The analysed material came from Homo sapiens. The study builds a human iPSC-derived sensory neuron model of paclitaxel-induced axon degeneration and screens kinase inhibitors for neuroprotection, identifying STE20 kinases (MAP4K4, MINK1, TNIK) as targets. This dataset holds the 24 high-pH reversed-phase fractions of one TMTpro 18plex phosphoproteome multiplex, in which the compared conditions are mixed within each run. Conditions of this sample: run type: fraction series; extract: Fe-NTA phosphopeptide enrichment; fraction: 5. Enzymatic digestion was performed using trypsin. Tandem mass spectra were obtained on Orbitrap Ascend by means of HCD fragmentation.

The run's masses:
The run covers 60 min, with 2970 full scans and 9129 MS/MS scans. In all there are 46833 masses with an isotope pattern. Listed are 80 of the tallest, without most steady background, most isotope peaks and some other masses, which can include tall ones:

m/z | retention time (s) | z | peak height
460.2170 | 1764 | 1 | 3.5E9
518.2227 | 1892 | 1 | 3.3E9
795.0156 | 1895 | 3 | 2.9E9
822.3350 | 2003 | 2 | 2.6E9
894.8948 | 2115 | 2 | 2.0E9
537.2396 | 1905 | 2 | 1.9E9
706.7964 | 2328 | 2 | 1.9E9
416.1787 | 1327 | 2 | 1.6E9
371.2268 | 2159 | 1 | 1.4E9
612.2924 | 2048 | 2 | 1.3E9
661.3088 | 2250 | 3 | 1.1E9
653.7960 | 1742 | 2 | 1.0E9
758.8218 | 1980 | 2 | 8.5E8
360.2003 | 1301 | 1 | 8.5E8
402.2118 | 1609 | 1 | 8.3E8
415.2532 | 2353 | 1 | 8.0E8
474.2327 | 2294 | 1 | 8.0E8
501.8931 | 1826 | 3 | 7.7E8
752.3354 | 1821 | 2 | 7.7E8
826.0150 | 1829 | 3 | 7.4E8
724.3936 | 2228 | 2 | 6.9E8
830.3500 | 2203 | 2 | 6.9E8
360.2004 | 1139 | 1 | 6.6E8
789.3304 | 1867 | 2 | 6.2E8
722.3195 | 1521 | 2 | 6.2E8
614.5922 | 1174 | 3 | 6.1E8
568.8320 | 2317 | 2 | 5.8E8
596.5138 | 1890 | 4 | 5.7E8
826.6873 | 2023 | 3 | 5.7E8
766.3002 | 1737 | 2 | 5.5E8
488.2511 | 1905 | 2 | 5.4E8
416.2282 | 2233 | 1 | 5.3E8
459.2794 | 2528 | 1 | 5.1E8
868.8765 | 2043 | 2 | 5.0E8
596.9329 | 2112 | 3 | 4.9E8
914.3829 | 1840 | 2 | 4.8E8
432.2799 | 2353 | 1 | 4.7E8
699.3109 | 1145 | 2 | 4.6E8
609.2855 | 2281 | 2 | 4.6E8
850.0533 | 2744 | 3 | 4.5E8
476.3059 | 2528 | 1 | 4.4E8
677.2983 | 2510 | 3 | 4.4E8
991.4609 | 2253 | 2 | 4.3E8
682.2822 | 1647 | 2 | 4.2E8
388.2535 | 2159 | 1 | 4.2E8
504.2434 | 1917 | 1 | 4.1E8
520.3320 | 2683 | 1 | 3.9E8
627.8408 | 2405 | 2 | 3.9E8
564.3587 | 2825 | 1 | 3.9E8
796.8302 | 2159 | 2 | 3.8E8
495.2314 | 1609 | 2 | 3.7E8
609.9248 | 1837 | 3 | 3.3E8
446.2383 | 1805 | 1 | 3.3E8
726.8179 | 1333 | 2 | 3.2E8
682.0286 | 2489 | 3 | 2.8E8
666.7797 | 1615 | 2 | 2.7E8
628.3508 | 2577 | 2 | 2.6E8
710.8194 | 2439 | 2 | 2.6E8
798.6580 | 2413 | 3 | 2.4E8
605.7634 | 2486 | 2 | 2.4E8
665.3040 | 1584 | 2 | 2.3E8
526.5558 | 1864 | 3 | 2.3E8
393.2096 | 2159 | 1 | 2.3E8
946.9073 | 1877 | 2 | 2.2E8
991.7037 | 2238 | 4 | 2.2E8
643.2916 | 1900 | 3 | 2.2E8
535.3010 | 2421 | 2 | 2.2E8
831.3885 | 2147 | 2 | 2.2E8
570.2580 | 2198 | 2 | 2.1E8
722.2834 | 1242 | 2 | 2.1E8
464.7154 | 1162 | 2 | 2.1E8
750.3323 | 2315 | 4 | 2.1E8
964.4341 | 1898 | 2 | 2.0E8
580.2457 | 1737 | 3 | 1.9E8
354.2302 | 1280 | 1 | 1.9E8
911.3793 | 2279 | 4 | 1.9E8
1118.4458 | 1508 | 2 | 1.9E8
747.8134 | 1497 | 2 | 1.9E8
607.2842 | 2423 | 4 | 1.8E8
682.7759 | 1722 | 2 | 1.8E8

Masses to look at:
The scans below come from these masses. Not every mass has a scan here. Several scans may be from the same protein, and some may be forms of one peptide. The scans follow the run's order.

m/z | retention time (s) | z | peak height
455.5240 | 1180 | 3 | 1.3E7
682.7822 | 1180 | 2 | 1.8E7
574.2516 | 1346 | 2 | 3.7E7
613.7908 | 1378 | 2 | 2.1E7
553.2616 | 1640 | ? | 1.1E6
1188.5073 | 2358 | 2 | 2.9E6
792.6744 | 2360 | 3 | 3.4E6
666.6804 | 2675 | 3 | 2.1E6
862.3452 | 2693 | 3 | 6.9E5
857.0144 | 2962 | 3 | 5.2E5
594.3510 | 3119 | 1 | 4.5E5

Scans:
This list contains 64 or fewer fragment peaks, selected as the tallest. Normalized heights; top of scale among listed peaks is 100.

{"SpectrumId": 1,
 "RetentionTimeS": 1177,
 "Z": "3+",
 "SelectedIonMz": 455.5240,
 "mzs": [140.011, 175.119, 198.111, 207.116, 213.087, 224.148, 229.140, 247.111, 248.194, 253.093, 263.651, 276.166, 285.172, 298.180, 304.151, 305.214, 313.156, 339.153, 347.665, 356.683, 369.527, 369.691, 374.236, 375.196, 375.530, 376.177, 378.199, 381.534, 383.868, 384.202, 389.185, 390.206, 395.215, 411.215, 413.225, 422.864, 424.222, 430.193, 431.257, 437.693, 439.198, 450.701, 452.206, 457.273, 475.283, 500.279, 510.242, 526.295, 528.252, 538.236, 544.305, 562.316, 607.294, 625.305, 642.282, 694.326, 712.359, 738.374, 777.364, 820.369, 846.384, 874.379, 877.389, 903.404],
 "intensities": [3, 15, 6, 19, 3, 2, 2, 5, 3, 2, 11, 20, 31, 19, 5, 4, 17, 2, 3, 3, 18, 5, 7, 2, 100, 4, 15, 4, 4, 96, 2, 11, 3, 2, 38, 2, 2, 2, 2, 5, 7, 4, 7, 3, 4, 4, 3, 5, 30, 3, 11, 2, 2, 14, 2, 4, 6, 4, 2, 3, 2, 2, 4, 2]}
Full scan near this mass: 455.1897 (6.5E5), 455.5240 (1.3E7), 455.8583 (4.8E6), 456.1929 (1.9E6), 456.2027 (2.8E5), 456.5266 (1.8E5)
Proposed sequence: (+304.21)-S(+79.97)TS(+79.97)PDHTR (60%); (+304.21)-ST(+79.97)S(+79.97)PDHTR (40%)
Protein: A-kinase anchor protein 17A (AKAP17A, Q02040)
Labelled peaks (best match): 175.119: y1 | 276.166: y2 | 413.225: y3 | 207.116: y3^2 | 528.252: y4 | 625.305: y5 | 313.156: y5^2 | 395.215: y3-18 | 198.111: y3-18^2 | 510.242: y4-18 | 607.294: y5-18 | 304.151: y5-18^2 | 694.326: y6-98 | 347.665: y6-98^2 | 475.283: b2-98 | 642.282: b3-98 | 422.864: precursor-98^3 | 305.214: intact tag

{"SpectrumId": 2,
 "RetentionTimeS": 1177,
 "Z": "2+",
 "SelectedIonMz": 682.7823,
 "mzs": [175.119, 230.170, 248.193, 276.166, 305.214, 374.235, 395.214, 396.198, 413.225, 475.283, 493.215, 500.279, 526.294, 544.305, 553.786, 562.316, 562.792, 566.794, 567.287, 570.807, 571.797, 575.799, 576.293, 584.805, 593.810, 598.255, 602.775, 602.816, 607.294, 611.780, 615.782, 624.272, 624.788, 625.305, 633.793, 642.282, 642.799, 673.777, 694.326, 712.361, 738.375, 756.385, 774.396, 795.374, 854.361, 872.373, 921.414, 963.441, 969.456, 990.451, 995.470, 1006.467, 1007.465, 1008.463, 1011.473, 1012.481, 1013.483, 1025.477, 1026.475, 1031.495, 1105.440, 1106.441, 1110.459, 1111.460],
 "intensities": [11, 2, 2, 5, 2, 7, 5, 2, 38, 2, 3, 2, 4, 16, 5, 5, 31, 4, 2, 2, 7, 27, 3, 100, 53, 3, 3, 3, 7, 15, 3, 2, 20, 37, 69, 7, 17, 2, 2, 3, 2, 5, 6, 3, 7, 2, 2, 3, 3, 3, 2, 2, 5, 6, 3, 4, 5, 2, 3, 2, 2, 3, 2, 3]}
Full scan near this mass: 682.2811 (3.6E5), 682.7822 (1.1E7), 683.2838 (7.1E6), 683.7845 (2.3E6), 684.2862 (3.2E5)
Proposed sequence: (+304.21)-S(+79.97)TS(+79.97)PDHTR (98%)
Protein: A-kinase anchor protein 17A (AKAP17A, Q02040)
Labelled peaks: 175.119: y1 | 276.166: y2 | 413.225: y3 | 625.305: y5 | 395.214: y3-18 | 396.198: y3-17 | 607.294: y5-18 | 694.326: y6-98 | 795.374: y7-98 | 475.283: b2-98 | 642.282: b3-98 | 854.361: b5-98 | 633.793: precursor-98^2 | 673.777: precursor-18^2 | 305.214: intact tag

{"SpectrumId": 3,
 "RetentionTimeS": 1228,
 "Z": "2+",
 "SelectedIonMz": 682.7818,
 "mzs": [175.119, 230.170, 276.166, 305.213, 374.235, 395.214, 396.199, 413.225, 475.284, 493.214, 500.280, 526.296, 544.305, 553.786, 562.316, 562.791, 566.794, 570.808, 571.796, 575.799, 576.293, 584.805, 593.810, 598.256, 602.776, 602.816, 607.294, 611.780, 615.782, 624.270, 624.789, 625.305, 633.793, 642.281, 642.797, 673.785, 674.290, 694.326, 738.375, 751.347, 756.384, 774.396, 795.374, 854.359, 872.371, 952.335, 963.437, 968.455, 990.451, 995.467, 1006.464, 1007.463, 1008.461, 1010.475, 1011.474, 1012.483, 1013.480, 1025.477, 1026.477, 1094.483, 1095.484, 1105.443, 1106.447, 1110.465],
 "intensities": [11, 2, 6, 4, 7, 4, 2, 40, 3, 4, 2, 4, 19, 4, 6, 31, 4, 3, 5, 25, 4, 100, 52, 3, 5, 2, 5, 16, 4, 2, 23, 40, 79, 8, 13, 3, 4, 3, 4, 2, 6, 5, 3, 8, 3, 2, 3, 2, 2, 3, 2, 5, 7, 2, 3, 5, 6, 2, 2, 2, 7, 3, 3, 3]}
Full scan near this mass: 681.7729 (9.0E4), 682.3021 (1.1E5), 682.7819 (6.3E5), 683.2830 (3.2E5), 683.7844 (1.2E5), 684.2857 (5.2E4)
The same precursor as scan 2. Recurring here: scan 2's y1, y2, y3 and y5.
Proposed sequence: (+304.21)-S(+79.97)TS(+79.97)PDHTR (98%)
Protein: A-kinase anchor protein 17A (AKAP17A, Q02040)
Labelled peaks: 175.119: y1 | 276.166: y2 | 413.225: y3 | 625.305: y5 | 952.335: b5 | 395.214: y3-18 | 396.199: y3-17 | 607.294: y5-18 | 694.326: y6-98 | 795.374: y7-98 | 475.284: b2-98 | 642.281: b3-98 | 854.359: b5-98 | 633.793: precursor-98^2 | 305.213: intact tag

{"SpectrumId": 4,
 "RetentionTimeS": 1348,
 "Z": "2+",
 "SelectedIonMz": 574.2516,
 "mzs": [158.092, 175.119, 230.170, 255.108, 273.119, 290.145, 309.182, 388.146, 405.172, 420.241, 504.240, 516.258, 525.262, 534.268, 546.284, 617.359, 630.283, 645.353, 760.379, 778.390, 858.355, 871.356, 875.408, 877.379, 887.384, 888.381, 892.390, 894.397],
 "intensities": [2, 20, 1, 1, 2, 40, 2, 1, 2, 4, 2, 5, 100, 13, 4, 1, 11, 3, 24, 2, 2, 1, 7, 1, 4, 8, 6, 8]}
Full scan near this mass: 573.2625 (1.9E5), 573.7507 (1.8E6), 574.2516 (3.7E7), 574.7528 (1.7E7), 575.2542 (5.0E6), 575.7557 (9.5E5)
Proposed sequence: (+304.21)-DGS(+79.97)VDDR (98%)
Protein: Small G protein signaling modulator 1 (SGSM1, Q2NKQ1)
Labelled peaks: 175.119: y1 | 290.145: y2 | 405.172: y3 | 504.240: y4 | 420.241: b1 | 858.355: b5 | 158.092: y1-17 | 273.119: y2-17 | 388.146: y3-17 | 630.283: y6-98 | 546.284: b3-98 | 645.353: b4-98 | 760.379: b5-98 | 875.408: b6-98 | 525.262: precursor-98^2

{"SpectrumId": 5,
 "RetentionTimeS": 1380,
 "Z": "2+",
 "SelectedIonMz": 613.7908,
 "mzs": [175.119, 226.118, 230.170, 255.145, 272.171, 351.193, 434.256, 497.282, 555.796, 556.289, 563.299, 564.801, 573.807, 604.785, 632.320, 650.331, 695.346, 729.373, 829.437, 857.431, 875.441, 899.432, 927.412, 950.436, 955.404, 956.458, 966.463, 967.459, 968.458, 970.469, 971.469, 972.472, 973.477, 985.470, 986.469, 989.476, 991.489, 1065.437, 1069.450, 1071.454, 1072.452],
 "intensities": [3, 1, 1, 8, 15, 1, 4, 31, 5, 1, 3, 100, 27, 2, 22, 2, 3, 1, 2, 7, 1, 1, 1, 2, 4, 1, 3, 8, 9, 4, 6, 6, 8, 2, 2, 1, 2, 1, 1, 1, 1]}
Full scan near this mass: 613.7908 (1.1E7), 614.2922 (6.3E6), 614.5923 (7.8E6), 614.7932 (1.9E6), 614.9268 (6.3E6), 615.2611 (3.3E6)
Proposed sequence: (+304.21)-EES(+79.97)PQPR (99%)
Protein: Protein CUSTOS (CUSTOS, Q96C57)
Labelled peaks: 175.119: y1 | 272.171: y2 | 497.282: y4 | 434.256: b1 | 563.299: b2 | 955.404: b5 | 255.145: y2-17 | 695.346: y6-98 | 632.320: b3-98 | 729.373: b4-98 | 857.431: b5-98 | 927.412: a5 | 564.801: precursor-98^2 | 604.785: precursor-18^2 | 226.118: internal PQ

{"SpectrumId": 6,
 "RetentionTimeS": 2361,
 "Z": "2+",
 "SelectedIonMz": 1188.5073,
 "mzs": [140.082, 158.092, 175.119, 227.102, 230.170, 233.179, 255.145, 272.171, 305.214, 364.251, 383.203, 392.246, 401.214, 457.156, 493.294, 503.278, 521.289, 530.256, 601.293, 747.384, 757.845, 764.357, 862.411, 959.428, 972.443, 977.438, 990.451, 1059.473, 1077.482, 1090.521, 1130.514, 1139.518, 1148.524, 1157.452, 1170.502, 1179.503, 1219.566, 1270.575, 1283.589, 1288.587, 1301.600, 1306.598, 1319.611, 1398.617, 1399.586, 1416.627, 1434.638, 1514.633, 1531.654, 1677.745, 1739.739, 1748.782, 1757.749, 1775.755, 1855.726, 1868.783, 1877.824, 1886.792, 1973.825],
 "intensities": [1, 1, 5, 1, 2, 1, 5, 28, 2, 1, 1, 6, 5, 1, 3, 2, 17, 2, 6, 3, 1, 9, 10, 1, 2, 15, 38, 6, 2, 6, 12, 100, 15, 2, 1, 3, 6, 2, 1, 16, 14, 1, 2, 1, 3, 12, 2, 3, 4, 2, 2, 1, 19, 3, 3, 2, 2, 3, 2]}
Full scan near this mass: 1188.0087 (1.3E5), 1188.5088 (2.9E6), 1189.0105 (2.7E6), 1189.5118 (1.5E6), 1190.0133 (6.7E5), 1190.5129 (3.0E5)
Proposed sequence: (+304.21)-SEPEDDIES(+79.97)PEYAEEPR (99%)
Protein: NHS-like protein 2 (NHSL2, Q5HYW2)
Labelled peaks: 175.119: y1 | 272.171: y2 | 401.214: y3 | 530.256: y4 | 601.293: y5 | 764.357: y6 | 990.451: y8 | 1157.452: y9 | 1399.586: y11 | 1855.726: y15 | 392.246: b1 | 521.289: b2 | 747.384: b4 | 862.411: b5 | 977.438: b6 | 1090.521: b7 | 1219.566: b8 | 158.092: y1-17 | 255.145: y2-17 | 383.203: y3-18 | 972.443: y8-18 | 1059.473: y9-98 | 1301.600: y11-98 | 1416.627: y12-98 | 1531.654: y13-98 | 1757.749: y15-98 | 1886.792: y16-98 | 503.278: b2-18 | 959.428: b6-18 | 1288.587: b9-98 | 1677.745: b12-98 | 1748.782: b13-98 | 1877.824: b14-98 | 364.251: a1 | 493.294: a2 | 1139.518: precursor-98^2 | 1179.503: precursor-18^2 | 227.102: internal EP | 457.156: internal PEDD | 305.214: intact tag

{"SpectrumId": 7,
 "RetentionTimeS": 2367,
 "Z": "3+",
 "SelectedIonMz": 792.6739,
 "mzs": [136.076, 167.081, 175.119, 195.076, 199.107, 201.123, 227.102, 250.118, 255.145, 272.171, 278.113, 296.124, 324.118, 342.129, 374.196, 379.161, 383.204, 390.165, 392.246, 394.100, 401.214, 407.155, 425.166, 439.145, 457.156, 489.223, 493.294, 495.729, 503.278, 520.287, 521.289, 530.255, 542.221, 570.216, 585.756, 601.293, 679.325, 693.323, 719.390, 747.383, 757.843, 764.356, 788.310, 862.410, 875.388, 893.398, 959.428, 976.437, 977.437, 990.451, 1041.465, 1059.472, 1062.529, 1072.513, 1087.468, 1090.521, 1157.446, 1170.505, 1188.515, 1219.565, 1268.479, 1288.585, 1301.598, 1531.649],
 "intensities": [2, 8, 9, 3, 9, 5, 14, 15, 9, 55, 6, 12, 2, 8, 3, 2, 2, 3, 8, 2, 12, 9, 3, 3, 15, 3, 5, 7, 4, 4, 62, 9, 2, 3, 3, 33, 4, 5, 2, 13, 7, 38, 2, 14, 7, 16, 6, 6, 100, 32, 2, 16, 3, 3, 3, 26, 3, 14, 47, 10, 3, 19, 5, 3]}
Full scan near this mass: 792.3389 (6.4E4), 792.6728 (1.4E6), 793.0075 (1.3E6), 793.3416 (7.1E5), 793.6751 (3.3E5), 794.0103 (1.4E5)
Same neutral mass as scan 6, in a different charge state and at about the same time. Recurring here: that scan's y1, y2, y3, y4, y5, y6, y8 and y9.
Proposed sequence: (+304.21)-SEPEDDIES(+79.97)PEYAEEPR (99%)
Protein: NHS-like protein 2 (NHSL2, Q5HYW2)
Labelled peaks: 175.119: y1 | 272.171: y2 | 401.214: y3 | 530.255: y4 | 601.293: y5 | 764.356: y6 | 893.398: y7 | 990.451: y8 | 495.729: y8^2 | 1157.446: y9 | 392.246: b1 | 521.289: b2 | 747.383: b4 | 862.410: b5 | 977.437: b6 | 1090.521: b7 | 1219.565: b8 | 255.145: y2-17 | 383.204: y3-18 | 875.388: y7-18 | 1059.472: y9-98 | 1188.515: y10-98 | 1268.479: y10-18 | 1301.598: y11-98 | 1531.649: y13-98 | 503.278: b2-18 | 959.428: b6-18 | 1072.513: b7-18 | 1288.585: b9-98 | 493.294: a2 | 719.390: a4 | 1062.529: a7 | 199.107: internal EP-28 | 227.102: internal EP | 324.118: internal PED-18 | 342.129: internal PED | 390.165: internal PEY | 394.100: internal ES(+79.97)P | 457.156: internal PEDD | 136.076: Y immonium

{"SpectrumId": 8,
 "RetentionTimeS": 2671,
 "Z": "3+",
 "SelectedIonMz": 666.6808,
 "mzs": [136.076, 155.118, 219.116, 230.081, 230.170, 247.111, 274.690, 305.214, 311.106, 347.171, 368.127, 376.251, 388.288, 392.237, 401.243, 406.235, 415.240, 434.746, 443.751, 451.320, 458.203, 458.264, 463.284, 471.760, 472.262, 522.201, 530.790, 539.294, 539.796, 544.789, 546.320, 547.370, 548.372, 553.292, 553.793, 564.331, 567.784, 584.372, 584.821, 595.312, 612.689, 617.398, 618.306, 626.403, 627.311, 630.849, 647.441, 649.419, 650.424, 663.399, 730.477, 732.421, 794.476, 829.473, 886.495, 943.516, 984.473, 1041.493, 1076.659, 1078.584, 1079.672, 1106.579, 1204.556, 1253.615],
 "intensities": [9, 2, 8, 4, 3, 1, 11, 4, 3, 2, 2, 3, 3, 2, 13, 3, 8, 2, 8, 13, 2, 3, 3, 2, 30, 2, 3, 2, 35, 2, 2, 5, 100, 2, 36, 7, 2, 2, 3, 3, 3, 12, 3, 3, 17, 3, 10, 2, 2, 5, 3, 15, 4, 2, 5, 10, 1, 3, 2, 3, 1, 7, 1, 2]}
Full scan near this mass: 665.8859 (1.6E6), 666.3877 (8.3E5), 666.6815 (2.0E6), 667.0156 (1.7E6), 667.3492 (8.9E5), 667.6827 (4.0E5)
Proposed sequence: (+304.21)-ASTVS(+79.97)PGGYM(+15.99)VPK(+304.21) (99%)
Protein: Transcription factor Gibbin (AHDC1, Q5TGY3)
Labelled peaks: 451.320: y1 | 548.372: y2 | 274.690: y2^2 | 647.441: y3 | 794.476: y4 | 584.821: y8^2 | 376.251: b1 | 463.284: b2 | 564.331: b3 | 663.399: b4 | 984.473: b7 | 1041.493: b8 | 1204.556: b9 | 730.477: y4-64 | 546.320: b3-18 | 732.421: b5-98 | 829.473: b6-98 | 886.495: b7-98 | 943.516: b8-98 | 1106.579: b9-98 | 1253.615: b10-98 | 219.116: internal M(+15.99)V-28 | 247.111: internal M(+15.99)V | 311.106: internal YM(+15.99) | 368.127: internal GYM(+15.99) | 522.201: internal PGGYM(+15.99) | 136.076: Y immonium | 305.214: intact tag

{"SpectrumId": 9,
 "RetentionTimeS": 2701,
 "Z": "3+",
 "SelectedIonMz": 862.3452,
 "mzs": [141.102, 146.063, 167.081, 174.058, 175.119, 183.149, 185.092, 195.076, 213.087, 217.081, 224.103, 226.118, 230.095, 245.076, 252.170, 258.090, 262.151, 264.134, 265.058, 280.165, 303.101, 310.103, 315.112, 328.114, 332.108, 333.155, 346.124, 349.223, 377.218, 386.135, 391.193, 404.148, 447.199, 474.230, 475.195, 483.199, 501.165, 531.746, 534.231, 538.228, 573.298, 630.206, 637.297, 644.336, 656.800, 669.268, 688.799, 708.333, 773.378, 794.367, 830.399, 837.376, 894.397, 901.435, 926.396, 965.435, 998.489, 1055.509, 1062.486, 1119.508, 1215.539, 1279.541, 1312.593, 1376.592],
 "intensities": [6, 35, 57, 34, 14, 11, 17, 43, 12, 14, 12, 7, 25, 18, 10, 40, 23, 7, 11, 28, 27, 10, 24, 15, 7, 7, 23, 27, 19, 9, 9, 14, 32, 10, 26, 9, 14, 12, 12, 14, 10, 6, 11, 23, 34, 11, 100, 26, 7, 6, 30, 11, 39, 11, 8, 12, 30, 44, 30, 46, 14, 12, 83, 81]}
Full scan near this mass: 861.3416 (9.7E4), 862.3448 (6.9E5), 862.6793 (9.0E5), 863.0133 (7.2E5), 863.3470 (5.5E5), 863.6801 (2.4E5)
Proposed sequence: (+42.01)-METDES(+79.97)PSPLPC(+57.02)GPAGEAVM(+15.99)ESR (50%); (+42.01)-METDESPS(+79.97)PLPC(+57.02)GPAGEAVM(+15.99)ESR (45%)
Protein: Microprocessor complex subunit DGCR8 (DGCR8, Q8WYQ5)
Labelled peaks (best match): 175.119: y1 | 262.151: y2 | 391.193: y3 | 538.228: y4 | 637.297: y5 | 708.333: y6 | 837.376: y7 | 894.397: y8 | 965.435: y9 | 1062.486: y10 | 531.746: y10^2 | 1119.508: y11 | 1279.541: y12 | 1376.592: y13 | 688.799: y13^2 | 174.058: b1 | 303.101: b2 | 404.148: b3 | 474.230: y4-64 | 573.298: y5-64 | 644.336: y6-64 | 773.378: y7-64 | 830.399: y8-64 | 901.435: y9-64 | 998.489: y10-64 | 1055.509: y11-64 | 1215.539: y12-64 | 1312.593: y13-64 | 656.800: y13-64^2 | 386.135: b3-18 | 501.165: b4-18 | 630.206: b5-18 | 146.063: a1 | 167.081: internal PS-18 | 185.092: internal PS | 217.081: internal TD | 226.118: internal GPA | 230.095: internal PC(+57.02)-28 | 245.076: internal DE | 258.090: internal PC(+57.02) | 265.058: internal S(+79.97)P | 315.112: internal PC(+57.02)G | 328.114: internal ETD-18 | 346.124: internal ETD | 483.199: internal PC(+57.02)GPA

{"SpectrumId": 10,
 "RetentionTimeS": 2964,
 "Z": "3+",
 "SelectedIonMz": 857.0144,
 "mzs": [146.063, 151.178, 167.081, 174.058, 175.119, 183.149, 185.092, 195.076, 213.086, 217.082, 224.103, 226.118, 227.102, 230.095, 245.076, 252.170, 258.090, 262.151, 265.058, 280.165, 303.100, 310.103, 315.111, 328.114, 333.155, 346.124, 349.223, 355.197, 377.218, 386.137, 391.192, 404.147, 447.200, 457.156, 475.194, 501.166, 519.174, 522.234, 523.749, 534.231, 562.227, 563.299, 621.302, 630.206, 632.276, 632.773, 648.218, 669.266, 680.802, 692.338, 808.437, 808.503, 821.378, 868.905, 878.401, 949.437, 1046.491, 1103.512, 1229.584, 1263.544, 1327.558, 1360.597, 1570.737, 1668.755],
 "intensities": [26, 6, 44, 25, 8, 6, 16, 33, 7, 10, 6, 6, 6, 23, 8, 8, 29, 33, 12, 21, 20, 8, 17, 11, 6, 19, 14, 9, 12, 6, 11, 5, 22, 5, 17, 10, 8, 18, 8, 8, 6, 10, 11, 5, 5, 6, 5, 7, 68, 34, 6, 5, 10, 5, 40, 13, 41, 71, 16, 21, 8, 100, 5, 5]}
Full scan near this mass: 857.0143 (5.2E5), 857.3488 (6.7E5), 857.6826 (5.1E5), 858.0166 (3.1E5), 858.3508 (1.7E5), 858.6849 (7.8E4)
Proposed sequence: (+42.01)-METDESPS(+79.97)PLPC(+57.02)GPAGEAVMESR (80%); (+42.01)-METDES(+79.97)PSPLPC(+57.02)GPAGEAVMESR (15%)
Protein: Microprocessor complex subunit DGCR8 (DGCR8, Q8WYQ5)
Labelled peaks (best match): 175.119: y1 | 262.151: y2 | 391.192: y3 | 522.234: y4 | 621.302: y5 | 692.338: y6 | 821.378: y7 | 878.401: y8 | 949.437: y9 | 1046.491: y10 | 523.749: y10^2 | 1103.512: y11 | 1263.544: y12 | 632.276: y12^2 | 1360.597: y13 | 680.802: y13^2 | 1570.737: y15 | 174.058: b1 | 303.100: b2 | 404.147: b3 | 519.174: b4 | 648.218: b5 | 868.905: y17-98^2 | 386.137: b3-18 | 501.166: b4-18 | 630.206: b5-18 | 146.063: a1 | 167.081: internal SP-18 | 185.092: internal SP | 217.082: internal TD | 226.118: internal GPA | 230.095: internal PC(+57.02)-28 | 245.076: internal DE | 258.090: internal PC(+57.02) | 265.058: internal PS(+79.97) | 315.111: internal PC(+57.02)G | 328.114: internal ETD-18 | 346.124: internal ETD | 475.194: internal PS(+79.97)PL | 632.773: y12^2 M+1

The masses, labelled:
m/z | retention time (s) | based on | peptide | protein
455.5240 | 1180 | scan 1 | (+304.21)-S(+79.97)TS(+79.97)PDHTR (site uncertain) | AKAP17A
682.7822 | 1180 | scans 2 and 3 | (+304.21)-S(+79.97)TS(+79.97)PDHTR | AKAP17A
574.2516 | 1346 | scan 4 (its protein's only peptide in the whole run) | (+304.21)-DGS(+79.97)VDDR | SGSM1 (rests on one peptide)
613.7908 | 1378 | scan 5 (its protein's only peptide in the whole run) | (+304.21)-EES(+79.97)PQPR | CUSTOS (rests on one peptide)
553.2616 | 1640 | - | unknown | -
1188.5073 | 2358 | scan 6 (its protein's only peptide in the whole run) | (+304.21)-SEPEDDIES(+79.97)PEYAEEPR | NHSL2 (rests on one peptide)
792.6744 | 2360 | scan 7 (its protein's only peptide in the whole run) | (+304.21)-SEPEDDIES(+79.97)PEYAEEPR | NHSL2 (rests on one peptide)
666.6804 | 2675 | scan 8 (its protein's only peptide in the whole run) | (+304.21)-ASTVS(+79.97)PGGYM(+15.99)VPK(+304.21) | AHDC1 (rests on one peptide)
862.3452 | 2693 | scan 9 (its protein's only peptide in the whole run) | (+42.01)-METDES(+79.97)PSPLPC(+57.02)GPAGEAVM(+15.99)ESR (site uncertain) | DGCR8 (rests on one peptide)
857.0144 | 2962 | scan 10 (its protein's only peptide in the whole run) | (+42.01)-METDESPS(+79.97)PLPC(+57.02)GPAGEAVMESR (site uncertain) | DGCR8 (rests on one peptide)
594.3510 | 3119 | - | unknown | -